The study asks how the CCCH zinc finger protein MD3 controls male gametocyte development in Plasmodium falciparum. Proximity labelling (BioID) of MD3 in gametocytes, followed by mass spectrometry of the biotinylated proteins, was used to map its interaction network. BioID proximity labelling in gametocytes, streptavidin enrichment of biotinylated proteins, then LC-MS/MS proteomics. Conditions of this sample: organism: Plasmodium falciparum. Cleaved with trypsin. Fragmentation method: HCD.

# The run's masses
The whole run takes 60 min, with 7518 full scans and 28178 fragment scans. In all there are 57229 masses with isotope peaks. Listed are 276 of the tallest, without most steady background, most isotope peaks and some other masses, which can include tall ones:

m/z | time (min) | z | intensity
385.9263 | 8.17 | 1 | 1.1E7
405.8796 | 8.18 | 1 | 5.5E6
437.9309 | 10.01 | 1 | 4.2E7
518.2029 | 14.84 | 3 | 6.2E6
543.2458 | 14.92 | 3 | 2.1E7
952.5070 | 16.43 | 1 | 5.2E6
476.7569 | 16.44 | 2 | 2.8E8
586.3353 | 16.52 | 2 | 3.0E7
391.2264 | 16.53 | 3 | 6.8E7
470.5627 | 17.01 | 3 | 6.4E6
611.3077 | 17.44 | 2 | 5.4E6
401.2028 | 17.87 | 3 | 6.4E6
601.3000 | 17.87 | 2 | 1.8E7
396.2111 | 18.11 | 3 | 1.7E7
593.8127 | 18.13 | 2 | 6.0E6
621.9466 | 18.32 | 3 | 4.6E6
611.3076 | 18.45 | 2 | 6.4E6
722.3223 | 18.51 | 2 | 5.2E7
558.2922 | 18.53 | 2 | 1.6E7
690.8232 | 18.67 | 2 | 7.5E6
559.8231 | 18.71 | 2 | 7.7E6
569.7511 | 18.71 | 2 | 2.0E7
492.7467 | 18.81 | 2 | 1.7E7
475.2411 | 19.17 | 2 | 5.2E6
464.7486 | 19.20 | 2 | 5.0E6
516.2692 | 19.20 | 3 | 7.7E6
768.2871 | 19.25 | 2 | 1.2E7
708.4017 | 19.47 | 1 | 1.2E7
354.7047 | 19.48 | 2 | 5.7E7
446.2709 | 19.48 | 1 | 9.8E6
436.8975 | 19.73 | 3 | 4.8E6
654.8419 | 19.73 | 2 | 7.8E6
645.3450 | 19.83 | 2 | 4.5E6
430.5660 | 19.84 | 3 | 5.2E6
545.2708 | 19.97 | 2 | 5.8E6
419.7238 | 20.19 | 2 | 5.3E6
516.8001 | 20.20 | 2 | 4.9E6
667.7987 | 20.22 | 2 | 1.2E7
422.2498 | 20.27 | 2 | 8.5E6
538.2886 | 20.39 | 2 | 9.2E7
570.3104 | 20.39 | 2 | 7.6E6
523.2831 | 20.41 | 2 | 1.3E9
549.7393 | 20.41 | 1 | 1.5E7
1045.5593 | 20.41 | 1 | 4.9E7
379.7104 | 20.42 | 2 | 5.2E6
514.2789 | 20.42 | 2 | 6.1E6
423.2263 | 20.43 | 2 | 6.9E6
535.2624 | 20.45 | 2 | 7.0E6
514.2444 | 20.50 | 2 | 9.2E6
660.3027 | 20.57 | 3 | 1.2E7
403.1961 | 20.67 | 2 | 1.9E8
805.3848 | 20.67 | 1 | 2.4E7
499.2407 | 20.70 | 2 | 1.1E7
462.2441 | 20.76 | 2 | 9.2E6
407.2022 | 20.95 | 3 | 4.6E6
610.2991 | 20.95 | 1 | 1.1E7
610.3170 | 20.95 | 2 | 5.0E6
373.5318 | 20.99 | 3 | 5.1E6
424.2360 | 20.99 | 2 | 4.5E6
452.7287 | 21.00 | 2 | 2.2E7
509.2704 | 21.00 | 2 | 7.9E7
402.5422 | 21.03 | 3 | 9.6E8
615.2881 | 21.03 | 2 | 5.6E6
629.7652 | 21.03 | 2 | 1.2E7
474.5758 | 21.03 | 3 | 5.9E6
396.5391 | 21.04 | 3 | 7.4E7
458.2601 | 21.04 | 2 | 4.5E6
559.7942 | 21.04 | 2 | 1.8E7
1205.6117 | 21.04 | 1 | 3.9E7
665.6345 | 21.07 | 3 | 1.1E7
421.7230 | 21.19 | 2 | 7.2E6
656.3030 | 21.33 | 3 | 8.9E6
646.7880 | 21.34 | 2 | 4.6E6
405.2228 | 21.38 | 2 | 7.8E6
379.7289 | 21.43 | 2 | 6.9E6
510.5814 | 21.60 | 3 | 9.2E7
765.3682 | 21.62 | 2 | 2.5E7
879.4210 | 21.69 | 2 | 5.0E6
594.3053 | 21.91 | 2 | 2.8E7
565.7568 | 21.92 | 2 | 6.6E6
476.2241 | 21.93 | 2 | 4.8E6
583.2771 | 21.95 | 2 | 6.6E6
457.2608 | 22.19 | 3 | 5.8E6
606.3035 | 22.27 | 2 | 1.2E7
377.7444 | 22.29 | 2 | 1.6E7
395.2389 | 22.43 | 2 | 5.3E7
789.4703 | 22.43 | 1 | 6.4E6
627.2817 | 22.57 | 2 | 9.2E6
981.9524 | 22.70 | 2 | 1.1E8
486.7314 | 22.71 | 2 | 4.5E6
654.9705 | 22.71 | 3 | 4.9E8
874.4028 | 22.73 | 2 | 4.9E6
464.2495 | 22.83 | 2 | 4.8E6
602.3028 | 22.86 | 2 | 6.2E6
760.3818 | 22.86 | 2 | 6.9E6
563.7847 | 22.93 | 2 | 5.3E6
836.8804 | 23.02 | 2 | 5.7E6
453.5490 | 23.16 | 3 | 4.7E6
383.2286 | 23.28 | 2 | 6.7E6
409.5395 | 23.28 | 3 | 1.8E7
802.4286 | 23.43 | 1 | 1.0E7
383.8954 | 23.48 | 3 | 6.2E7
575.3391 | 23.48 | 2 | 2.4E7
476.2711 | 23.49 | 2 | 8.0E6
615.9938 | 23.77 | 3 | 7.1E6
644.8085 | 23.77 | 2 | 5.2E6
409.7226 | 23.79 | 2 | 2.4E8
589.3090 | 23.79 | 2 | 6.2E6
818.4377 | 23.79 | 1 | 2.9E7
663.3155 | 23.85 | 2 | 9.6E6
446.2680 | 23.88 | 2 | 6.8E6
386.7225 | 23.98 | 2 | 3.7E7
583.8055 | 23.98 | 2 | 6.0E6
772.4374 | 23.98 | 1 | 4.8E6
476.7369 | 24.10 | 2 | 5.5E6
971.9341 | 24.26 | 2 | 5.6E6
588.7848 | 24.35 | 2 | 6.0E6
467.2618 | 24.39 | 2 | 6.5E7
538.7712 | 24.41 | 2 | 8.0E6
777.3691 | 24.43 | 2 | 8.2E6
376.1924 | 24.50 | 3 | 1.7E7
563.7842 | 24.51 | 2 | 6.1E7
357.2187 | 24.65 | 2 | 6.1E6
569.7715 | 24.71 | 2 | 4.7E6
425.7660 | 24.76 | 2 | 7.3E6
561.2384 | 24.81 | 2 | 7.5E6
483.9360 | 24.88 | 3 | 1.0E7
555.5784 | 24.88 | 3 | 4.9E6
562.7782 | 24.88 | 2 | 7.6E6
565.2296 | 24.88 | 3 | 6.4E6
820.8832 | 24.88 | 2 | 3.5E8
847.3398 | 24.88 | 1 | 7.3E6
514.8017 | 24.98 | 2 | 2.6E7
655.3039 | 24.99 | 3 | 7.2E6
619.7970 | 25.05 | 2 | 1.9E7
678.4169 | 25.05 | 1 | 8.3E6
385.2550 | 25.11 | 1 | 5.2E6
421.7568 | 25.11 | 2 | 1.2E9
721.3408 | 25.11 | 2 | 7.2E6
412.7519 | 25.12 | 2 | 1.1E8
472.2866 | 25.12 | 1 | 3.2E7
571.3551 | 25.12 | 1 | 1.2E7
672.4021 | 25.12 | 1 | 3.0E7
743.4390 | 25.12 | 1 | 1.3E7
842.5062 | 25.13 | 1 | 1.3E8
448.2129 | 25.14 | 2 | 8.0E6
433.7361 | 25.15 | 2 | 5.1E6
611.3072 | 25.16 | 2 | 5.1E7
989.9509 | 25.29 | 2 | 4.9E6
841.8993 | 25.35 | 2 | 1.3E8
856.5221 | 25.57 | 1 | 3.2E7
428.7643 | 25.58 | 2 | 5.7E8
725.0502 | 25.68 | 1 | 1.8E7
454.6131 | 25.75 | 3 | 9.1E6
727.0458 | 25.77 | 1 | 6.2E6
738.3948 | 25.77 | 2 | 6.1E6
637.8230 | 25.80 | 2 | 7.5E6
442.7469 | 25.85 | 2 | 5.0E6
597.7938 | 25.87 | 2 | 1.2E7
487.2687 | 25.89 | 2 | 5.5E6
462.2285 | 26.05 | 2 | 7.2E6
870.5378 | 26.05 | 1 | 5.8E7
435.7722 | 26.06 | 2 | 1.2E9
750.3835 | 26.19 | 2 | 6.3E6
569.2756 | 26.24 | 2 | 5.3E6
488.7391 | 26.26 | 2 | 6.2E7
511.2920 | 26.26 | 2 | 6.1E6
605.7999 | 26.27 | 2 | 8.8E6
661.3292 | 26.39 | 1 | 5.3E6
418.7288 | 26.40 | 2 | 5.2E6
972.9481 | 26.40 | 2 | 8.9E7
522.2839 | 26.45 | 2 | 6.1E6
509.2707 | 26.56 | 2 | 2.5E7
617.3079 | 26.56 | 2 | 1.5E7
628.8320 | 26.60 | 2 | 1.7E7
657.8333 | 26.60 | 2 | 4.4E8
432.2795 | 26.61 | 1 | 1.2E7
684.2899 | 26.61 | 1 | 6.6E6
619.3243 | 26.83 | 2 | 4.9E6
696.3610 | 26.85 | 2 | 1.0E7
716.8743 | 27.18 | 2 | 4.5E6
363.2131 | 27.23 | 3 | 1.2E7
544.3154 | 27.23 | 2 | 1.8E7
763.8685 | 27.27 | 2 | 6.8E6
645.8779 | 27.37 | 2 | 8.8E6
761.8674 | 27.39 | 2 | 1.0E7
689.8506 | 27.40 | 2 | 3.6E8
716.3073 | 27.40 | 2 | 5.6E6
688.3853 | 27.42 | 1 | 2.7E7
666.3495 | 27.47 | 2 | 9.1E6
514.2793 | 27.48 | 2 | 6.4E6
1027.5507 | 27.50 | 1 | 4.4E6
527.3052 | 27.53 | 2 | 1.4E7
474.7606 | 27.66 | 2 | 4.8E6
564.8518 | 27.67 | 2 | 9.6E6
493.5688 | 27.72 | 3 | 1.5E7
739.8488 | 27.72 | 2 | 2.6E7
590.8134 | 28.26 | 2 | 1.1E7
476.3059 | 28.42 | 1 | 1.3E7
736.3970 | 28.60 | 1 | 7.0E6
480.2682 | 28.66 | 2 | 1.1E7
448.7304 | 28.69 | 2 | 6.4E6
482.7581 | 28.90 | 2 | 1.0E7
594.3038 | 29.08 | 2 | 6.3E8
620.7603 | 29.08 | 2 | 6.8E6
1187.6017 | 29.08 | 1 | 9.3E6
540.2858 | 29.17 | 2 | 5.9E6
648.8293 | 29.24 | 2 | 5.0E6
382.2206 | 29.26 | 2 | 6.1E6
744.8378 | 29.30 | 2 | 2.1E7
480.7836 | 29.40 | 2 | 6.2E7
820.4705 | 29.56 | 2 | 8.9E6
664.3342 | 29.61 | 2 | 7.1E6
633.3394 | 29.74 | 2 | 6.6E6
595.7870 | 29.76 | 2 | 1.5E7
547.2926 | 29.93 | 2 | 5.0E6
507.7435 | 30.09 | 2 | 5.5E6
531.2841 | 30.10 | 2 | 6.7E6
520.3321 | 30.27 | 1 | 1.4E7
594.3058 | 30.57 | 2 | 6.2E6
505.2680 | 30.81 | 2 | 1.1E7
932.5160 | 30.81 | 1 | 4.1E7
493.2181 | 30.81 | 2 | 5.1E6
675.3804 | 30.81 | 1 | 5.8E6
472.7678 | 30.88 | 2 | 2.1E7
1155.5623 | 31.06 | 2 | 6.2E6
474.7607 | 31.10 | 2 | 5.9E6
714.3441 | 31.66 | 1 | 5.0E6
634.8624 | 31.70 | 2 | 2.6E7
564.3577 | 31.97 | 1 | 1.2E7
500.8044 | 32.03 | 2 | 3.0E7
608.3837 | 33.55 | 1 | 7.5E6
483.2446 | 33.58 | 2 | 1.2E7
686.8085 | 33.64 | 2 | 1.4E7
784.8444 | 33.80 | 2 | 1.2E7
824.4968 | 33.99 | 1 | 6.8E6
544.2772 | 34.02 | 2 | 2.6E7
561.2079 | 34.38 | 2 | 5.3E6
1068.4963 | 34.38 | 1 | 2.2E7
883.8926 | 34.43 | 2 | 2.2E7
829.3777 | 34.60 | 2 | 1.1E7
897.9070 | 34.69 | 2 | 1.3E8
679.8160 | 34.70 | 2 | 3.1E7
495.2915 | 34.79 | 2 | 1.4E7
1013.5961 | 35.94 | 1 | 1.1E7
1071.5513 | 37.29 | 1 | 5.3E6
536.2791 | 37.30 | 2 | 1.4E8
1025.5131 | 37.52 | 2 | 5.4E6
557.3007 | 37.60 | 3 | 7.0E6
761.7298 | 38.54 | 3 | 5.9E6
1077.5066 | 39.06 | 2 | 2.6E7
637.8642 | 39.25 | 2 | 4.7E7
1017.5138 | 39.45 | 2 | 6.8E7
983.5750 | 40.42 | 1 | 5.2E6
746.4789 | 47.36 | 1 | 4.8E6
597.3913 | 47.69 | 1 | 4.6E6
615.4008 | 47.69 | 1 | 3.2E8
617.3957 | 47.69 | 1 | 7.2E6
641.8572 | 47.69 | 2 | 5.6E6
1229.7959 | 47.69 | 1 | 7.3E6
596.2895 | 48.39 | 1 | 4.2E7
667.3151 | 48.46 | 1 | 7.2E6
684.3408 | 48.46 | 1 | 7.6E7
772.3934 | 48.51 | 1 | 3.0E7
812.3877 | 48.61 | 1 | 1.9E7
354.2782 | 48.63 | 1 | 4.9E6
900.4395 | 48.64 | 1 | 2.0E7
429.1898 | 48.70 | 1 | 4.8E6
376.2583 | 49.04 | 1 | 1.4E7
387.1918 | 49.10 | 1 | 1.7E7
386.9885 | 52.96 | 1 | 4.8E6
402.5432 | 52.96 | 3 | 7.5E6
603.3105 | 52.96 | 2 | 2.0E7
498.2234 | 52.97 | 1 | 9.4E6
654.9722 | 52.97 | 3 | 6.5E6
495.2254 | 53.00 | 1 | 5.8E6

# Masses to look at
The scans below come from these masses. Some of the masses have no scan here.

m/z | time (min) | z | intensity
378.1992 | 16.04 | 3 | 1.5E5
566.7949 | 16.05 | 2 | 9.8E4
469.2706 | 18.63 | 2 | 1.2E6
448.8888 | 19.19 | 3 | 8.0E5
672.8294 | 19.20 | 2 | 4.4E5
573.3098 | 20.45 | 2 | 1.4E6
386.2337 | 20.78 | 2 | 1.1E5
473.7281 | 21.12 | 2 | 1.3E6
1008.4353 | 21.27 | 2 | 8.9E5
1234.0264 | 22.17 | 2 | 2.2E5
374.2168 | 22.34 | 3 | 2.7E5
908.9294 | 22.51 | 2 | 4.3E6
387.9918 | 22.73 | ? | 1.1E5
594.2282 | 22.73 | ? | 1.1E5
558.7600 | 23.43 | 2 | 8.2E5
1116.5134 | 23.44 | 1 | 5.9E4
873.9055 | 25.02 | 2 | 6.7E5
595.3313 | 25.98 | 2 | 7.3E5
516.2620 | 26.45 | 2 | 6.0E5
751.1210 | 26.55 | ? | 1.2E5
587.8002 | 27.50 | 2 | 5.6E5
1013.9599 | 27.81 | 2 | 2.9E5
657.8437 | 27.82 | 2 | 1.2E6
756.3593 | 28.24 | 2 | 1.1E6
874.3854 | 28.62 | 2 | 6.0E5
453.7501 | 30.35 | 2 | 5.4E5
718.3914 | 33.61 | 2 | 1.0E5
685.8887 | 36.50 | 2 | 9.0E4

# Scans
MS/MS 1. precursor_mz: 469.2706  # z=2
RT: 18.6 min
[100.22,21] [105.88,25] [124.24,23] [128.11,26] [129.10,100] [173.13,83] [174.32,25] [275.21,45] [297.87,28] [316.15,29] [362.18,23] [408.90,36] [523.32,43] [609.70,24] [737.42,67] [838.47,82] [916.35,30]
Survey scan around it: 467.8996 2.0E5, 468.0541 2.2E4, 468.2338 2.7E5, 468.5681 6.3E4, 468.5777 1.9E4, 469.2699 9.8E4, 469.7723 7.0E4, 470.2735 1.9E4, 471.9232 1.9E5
Fragment annotation: 275.21 y2 +KK, 523.32 y4 +FT, 737.42 y6 +DV, 838.47 y7 +T, 316.15 b3 +VTD, 129.10 y1-H2O, 173.13 a2
Best candidate: VTDVFTKK
Match probability: 99%

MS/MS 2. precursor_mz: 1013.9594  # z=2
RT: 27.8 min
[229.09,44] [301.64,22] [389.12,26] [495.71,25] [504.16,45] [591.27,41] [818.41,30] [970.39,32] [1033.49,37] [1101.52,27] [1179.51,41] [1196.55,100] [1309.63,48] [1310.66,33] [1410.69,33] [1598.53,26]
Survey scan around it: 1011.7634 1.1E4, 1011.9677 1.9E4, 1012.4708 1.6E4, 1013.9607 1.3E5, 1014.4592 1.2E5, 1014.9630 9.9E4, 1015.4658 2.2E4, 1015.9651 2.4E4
Fragment annotation: 591.27 y5, 818.41 y7 +NI, 1033.49 y9 +TN, 1196.55 y10 +Y, 1309.63 y11 +I, 1410.69 y12 +T, 229.09 b2 +NN, 389.12 b3 +C[+57.0215], 504.16 b4 +D, 1179.51 y10-NH3
Best candidate: NNC[+57.0215]DLTIYTNNINNTDK
Match probability: 99%

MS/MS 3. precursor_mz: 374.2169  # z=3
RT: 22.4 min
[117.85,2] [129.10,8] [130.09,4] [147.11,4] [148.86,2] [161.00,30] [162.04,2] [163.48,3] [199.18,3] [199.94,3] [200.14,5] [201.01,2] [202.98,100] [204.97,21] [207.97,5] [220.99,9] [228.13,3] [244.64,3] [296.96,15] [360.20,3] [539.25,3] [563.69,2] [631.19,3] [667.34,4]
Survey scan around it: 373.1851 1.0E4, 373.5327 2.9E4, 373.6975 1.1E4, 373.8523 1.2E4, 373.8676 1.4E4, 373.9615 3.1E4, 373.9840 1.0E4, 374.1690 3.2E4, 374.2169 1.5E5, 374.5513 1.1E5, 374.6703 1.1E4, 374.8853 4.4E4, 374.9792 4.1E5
Fragment annotation: no ion series assigned
Best candidate: unidentified

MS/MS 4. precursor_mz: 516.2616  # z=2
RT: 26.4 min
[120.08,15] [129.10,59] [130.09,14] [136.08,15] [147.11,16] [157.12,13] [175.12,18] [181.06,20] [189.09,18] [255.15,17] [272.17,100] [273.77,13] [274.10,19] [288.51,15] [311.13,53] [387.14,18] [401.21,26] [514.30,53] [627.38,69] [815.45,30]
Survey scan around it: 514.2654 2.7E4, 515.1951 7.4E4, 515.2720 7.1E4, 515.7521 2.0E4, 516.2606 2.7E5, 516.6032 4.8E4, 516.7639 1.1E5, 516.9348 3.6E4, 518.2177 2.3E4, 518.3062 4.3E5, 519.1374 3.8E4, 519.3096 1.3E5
Fragment annotation: 175.12 y1 +R, 272.17 y2 +P, 401.21 y3 +E, 514.30 y4 +I, 627.38 y5 +L, 815.45 y7 +GM, 274.10 b3 +ESG, 255.15 y2-NH3, 387.14 b4-H2O, 189.09 a2
Best candidate: ESGMLIEPR
Match probability: 99%

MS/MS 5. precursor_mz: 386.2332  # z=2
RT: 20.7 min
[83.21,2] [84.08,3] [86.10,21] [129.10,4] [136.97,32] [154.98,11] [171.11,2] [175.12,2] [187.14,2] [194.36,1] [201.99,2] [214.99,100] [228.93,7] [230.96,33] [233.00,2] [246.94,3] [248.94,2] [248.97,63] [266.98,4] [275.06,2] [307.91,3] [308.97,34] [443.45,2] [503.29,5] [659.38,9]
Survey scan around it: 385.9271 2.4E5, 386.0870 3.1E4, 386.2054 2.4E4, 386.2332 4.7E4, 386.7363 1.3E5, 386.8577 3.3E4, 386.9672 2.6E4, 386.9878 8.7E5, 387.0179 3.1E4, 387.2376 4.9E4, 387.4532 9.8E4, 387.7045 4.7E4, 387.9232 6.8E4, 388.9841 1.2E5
Fragment annotation: no ion series assigned
Best candidate: no reliable match

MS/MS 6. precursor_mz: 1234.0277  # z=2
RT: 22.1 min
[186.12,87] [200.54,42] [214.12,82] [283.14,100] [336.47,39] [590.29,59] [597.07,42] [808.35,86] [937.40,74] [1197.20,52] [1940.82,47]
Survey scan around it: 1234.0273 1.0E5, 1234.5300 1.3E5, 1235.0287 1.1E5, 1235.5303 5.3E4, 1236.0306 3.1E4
Fragment annotation: 590.29 y5, 808.35 y7 +SM, 937.40 y8 +E, 214.12 b2 +NV, 283.14 b3-H2O, 186.12 a2
Best candidate: NVSVQGGEEC[+57.0215]NENIESMNNNTK
Match probability: 60%

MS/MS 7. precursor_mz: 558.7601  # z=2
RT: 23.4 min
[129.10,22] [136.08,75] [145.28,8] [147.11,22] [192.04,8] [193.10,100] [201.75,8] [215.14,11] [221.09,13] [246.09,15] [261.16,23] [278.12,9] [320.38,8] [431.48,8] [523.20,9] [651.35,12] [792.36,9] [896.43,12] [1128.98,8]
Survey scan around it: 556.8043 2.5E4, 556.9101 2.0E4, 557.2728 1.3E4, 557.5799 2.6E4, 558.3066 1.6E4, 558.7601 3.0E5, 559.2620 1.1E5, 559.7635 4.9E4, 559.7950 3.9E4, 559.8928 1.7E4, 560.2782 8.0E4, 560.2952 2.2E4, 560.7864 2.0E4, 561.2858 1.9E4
Fragment annotation: 147.11 y1 +K, 261.16 y2 +N, 651.35 y5 +NYI, 896.43 y7 +NM, 221.09 b2 +GY, 129.10 y1-H2O, 193.10 a2, 246.09 int(NM), 278.12 int(YN), 523.20 int(YNMN), 136.08 Imm-Y
Best candidate: GYNMNYINK
Match probability: 85%

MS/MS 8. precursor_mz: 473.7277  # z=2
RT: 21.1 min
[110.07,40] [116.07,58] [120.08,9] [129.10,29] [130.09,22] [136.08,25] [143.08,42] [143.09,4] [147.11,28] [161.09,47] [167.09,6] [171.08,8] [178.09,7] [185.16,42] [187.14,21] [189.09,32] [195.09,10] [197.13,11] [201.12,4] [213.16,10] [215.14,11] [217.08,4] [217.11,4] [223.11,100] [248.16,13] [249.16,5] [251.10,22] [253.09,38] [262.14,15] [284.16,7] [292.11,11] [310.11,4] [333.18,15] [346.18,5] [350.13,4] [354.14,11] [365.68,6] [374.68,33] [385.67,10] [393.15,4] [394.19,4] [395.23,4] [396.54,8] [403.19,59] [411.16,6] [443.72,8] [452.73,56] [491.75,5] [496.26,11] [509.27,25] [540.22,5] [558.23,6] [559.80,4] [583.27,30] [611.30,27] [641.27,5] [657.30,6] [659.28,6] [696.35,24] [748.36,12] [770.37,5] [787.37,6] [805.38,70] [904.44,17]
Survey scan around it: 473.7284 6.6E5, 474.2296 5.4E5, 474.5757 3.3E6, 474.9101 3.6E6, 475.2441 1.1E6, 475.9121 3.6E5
Fragment annotation: 147.11 y1 +K, 262.14 y2 +D, 333.18 y3 +A, 583.27 y5 +SY, 696.35 y6 +I, 251.10 b2 +SY, 129.10 y1-H2O, 130.09 y1-NH3, 346.18 b3-H2O, 223.11 a2, 350.13 int(YAD), 136.08 Imm-Y
Best candidate: SYISYADK
Match probability: 80%

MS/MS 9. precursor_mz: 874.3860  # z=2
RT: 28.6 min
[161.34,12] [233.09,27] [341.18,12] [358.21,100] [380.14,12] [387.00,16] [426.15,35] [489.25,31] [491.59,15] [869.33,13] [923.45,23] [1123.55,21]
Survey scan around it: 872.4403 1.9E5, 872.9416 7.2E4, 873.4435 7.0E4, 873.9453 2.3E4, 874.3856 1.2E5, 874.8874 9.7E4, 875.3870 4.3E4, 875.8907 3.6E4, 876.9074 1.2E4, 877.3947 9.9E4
Fragment annotation: 358.21 y3 +PNK, 489.25 y4 +M, 923.45 y8, 1123.55 y10 +AE, 341.18 y3-NH3, 233.09 a2
Best candidate: EMNSYAEGTYIMPNK
Match probability: 90%

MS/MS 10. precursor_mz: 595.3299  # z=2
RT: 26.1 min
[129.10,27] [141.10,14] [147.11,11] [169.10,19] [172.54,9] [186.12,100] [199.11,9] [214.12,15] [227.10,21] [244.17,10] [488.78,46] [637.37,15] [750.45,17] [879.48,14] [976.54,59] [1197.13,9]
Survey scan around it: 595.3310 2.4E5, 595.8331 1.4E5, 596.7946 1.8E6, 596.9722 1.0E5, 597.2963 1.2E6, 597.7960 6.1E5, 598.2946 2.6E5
Fragment annotation: 147.11 y1 +K, 637.37 y5, 750.45 y6 +I, 879.48 y7 +E, 976.54 y8 +P, 488.78 y8 2+, 214.12 b2 +NV, 129.10 y1-H2O, 186.12 a2, 199.11 int(PE-CO), 227.10 int(PE)
Best candidate: NVPEIFNTKK
Match probability: 90%

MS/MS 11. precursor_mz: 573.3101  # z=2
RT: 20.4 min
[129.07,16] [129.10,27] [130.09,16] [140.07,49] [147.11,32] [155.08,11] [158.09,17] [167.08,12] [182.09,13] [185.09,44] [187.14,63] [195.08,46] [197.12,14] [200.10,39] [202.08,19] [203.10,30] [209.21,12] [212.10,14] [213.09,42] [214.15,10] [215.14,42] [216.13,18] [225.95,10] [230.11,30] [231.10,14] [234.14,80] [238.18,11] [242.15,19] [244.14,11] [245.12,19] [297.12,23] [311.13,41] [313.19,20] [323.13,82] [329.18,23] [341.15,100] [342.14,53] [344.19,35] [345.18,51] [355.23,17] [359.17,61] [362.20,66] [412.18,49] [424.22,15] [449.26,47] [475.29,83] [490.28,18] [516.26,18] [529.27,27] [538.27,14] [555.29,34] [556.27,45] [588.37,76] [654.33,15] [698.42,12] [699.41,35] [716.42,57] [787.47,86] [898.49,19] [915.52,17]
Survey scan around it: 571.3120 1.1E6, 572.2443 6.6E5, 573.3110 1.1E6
Fragment annotation: 147.11 y1 +K, 234.14 y2 +S, 362.20 y3 +Q, 475.29 y4 +L, 588.37 y5 +L, 716.42 y6 +Q, 787.47 y7 +A, 915.52 y8 +Q, 231.10 b2 +ET, 129.10 y1-H2O, 130.09 y1-NH3, 216.13 y2-H2O, 344.19 y3-H2O, 345.18 y3-NH3, 698.42 y6-H2O, 699.41 y6-NH3, 898.49 y8-NH3, 449.26 y8-H2O 2+, 213.09 b2-H2O, 341.15 b3-H2O, 412.18 b4-H2O, 203.10 a2, 200.10 int(QA), 212.10 int(TQ-H2O), 214.15 int(QL-CO), 230.11 int(TQ), 242.15 int(QL), 313.19 int(AQL), 329.18 int(LQS), 355.23 int(QLL)
Best candidate: ETQAQLLQSK
Match probability: 99%

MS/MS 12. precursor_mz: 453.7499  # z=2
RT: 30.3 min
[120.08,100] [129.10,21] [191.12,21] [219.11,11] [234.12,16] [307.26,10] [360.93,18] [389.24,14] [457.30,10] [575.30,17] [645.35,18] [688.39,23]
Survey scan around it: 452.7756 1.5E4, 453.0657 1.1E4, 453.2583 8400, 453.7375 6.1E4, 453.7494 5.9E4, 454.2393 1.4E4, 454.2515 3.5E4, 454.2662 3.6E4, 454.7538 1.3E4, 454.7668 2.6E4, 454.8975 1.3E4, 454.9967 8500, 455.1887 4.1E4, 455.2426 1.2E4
Fragment annotation: 389.24 y3 +LEK, 575.30 y5 +GE, 688.39 y6 +I, 219.11 b2 +FA, 129.10 y1-H2O, 191.12 a2, 120.08 Imm-F
Best candidate: FAIGELEK
Match probability: 90%

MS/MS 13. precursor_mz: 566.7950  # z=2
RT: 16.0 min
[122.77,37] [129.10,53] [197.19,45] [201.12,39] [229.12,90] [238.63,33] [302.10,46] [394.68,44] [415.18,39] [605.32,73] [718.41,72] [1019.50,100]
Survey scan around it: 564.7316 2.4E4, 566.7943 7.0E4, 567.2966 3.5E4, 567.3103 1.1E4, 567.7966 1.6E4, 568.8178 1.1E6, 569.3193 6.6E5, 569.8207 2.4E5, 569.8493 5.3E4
Fragment annotation: 605.32 y5, 718.41 y6 +I, 1019.50 y9 +DAD, 229.12 b2 +ID, 415.18 b4 +AD, 129.10 y1-H2O, 201.12 a2, 302.10 int(DAD)
Best candidate: IDADISENKK
Match probability: 90%

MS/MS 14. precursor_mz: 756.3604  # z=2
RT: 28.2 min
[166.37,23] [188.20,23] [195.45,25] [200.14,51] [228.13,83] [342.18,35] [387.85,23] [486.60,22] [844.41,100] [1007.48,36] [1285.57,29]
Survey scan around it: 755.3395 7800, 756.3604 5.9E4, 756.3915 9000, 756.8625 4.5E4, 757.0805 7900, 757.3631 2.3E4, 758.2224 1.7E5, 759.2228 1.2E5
Fragment annotation: 844.41 y8, 1007.48 y9 +Y, 228.13 b2 +NL, 342.18 b3 +N, 200.14 a2
Best candidate: NLNYYPLDNSGNK
Match probability: 90%

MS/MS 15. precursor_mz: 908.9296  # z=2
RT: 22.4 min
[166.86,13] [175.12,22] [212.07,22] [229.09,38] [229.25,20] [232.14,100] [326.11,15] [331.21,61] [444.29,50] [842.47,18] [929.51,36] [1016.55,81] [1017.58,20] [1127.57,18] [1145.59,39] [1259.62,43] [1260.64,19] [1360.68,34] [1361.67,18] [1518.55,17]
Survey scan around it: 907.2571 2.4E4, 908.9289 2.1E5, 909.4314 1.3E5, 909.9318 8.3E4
Fragment annotation: 175.12 y1 +R, 232.14 y2 +G, 331.21 y3 +V, 444.29 y4 +L, 842.47 y8, 929.51 y9 +S, 1016.55 y10 +S, 1145.59 y11 +E, 1259.62 y12 +N, 1360.68 y13 +T, 229.09 b2 +NN, 1127.57 y11-H2O, 212.07 b2-NH3, 326.11 b3-NH3
Best candidate: NNNNTNESSGNNILVGR
Match probability: 99%

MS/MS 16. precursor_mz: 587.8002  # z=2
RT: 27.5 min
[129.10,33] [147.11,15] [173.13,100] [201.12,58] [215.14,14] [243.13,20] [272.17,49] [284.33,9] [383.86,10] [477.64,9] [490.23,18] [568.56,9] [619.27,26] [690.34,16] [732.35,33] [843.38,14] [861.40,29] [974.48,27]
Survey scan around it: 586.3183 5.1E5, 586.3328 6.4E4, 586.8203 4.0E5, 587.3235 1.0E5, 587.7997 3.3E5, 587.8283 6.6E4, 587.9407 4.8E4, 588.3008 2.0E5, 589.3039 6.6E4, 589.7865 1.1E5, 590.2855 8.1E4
Fragment annotation: 147.11 y1 +K, 490.23 y4 +NND, 619.27 y5 +E, 732.35 y6 +L, 861.40 y7 +E, 974.48 y8 +I, 201.12 b2 +SL, 129.10 y1-H2O, 843.38 y7-H2O, 173.13 a2, 215.14 int(IE-CO), 243.13 int(IE)
Best candidate: SLIELENNDK
Match probability: 99%

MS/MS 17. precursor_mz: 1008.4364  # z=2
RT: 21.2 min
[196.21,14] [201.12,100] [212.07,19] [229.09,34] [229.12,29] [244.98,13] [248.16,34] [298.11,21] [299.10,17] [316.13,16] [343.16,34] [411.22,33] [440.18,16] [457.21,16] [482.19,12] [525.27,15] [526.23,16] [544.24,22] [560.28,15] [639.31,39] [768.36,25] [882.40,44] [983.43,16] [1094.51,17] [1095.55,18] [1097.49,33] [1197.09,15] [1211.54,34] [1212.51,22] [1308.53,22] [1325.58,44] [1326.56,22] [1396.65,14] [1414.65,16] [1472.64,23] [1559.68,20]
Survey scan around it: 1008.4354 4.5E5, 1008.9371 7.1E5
Fragment annotation: 248.16 y2 +TK, 411.22 y3 +Y, 525.27 y4 +N, 639.31 y5 +N, 768.36 y6 +E, 882.40 y7 +N, 983.43 y8 +T, 1097.49 y9 +N, 1211.54 y10 +N, 1325.58 y11 +N, 1472.64 y12 +F, 1559.68 y13 +S, 229.12 b2 +DI, 343.16 b3 +N, 457.21 b4 +N, 544.24 b5 +S, 1308.53 y11-NH3, 440.18 b4-NH3, 526.23 b5-H2O, 201.12 a2, 229.09 int(NN), 298.11 int(NNS-H2O), 316.13 int(NNS)
Best candidate: DINNSFNNNTNENNYTK
Match probability: 99%

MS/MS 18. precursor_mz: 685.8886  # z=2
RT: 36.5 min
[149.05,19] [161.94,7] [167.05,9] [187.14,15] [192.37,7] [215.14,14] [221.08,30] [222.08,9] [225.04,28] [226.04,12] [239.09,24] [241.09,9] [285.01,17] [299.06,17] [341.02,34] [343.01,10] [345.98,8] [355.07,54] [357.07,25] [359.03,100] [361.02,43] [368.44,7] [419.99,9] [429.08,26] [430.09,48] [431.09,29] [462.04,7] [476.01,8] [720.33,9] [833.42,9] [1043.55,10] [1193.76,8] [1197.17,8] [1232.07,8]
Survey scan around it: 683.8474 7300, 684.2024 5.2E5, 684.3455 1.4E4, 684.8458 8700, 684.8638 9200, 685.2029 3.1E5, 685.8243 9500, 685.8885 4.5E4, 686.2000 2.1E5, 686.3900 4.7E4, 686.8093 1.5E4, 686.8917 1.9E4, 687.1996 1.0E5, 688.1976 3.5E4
Fragment annotation: 720.33 y6, 833.42 y7 +I, 1043.55 y9 +PL, 215.14 b2 +TI, 187.14 a2
Best candidate: TIIPLISQC[+57.0215]TPK
Match probability: 80%

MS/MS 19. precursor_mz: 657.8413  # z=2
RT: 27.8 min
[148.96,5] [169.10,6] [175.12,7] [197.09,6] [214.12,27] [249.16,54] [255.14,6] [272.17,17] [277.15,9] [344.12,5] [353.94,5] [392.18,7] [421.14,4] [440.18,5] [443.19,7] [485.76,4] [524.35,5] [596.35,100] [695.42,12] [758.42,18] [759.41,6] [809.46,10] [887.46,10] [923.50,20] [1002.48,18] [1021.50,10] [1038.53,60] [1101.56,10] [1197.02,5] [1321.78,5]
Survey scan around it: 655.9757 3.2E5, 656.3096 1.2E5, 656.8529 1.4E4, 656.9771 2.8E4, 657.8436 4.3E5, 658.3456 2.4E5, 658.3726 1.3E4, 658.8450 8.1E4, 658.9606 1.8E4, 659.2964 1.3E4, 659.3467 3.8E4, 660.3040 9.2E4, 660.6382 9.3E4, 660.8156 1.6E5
Fragment annotation: 175.12 y1 +R, 272.17 y2 +P, 596.35 y5 +PNL, 695.42 y6 +V, 809.46 y7 +N, 923.50 y8 +N, 1038.53 y9 +D, 277.15 b2 +YI, 392.18 b3 +D, 255.14 y2-NH3, 1021.50 y9-NH3, 249.16 a2, 344.12 int(DNN), 443.19 int(DNNV)
Best candidate: YIDNNVPNLPR
Match probability: 99%
Probable second peptide in the scan: VNVDEVGGEALGR [z=2] - 214.12 b2, 758.42 y8, 887.46 y9, 1002.48 y10, 1101.56 y11

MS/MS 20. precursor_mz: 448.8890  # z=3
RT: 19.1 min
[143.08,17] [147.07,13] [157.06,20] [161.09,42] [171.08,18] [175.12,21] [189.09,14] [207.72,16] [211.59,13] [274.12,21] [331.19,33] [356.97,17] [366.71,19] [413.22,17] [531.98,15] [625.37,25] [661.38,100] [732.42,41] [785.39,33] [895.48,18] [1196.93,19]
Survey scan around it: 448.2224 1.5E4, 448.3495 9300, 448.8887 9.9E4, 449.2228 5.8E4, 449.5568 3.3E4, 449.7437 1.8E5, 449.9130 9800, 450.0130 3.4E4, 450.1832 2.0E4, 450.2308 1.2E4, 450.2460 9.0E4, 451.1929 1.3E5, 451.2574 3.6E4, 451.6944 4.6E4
Fragment annotation: 175.12 y1 +R, 661.38 y5, 331.19 y5 2+, 732.42 y6 +A, 366.71 y6 2+, 895.48 y7 +Y, 189.09 b2 +TS, 171.08 b2-H2O, 161.09 a2
Best candidate: TSSSSYAPNFKR
Match probability: 90%

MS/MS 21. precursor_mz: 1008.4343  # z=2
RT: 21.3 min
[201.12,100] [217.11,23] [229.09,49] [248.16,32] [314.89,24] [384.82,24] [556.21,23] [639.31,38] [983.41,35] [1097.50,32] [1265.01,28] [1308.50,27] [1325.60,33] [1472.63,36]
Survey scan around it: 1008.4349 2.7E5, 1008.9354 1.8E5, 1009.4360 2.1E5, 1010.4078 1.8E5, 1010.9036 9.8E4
The same precursor as scan 17 and at about the same time. Recurring here: that scan's y2, y5, y9 and y12.
Fragment annotation: 248.16 y2 +TK, 639.31 y5 +NNY, 1097.50 y9, 1472.63 y12 +FNN, 201.12 a2, 229.09 int(NN)
Best candidate: DINNSFNNNTNENNYTK
Match probability: 90%

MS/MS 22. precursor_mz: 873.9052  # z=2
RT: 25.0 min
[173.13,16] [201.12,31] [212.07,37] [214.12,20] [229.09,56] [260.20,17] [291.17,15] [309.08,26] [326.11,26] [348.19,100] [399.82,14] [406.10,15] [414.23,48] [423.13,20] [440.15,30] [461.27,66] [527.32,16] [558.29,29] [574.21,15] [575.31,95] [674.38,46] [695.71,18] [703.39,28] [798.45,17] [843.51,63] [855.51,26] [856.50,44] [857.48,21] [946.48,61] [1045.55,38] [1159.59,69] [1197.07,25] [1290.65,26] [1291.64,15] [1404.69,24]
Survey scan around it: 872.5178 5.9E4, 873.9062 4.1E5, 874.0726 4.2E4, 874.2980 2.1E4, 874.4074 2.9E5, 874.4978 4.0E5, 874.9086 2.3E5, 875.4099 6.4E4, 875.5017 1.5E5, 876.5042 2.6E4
Fragment annotation: 260.20 y2 +IK, 703.39 y6, 946.48 y8 +NE, 1045.55 y9 +V, 1159.59 y10 +N, 1290.65 y11 +M, 1404.69 y12 +N, 229.09 b2 +NN, 212.07 b2-NH3, 326.11 b3-NH3, 440.15 b4-NH3
Best candidate: NNNNMNVNENTDIIK
Match probability: 99%

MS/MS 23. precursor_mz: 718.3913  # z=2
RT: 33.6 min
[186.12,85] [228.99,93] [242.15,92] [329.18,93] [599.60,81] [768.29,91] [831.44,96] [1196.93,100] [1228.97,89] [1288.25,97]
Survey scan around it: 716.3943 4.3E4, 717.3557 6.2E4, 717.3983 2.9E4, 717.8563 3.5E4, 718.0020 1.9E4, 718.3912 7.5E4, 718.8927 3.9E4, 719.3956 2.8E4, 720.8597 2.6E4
Fragment annotation: 831.44 y7, 242.15 b2 +LQ, 329.18 b3 +S
Best candidate: LQSYLTENNLLK
Match probability: 90%

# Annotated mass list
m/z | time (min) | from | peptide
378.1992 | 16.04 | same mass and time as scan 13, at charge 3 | IDADISENKK
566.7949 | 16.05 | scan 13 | IDADISENKK
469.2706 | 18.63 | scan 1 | VTDVFTKK
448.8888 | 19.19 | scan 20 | TSSSSYAPNFKR
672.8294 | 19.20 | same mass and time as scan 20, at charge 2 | TSSSSYAPNFKR
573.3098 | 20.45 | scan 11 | ETQAQLLQSK
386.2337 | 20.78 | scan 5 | unknown
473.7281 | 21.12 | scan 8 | SYISYADK (uncertain)
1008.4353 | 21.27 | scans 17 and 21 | DINNSFNNNTNENNYTK
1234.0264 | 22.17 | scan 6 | NVSVQGGEEC[+57.0215]NENIESMNNNTK (uncertain)
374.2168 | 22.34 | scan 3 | unknown
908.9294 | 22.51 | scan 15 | NNNNTNESSGNNILVGR
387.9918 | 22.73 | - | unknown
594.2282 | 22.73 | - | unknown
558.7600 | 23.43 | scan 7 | GYNMNYINK
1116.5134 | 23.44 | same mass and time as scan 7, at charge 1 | GYNMNYINK
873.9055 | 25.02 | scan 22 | NNNNMNVNENTDIIK
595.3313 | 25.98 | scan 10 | NVPEIFNTKK
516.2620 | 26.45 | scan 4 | ESGMLIEPR
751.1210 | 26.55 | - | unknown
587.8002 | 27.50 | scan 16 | SLIELENNDK
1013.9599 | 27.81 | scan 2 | NNC[+57.0215]DLTIYTNNINNTDK
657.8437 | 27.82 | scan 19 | YIDNNVPNLPR
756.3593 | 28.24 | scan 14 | NLNYYPLDNSGNK
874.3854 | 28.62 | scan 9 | EMNSYAEGTYIMPNK
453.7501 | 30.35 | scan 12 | FAIGELEK
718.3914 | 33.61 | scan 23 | LQSYLTENNLLK
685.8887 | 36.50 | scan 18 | TIIPLISQC[+57.0215]TPK (uncertain)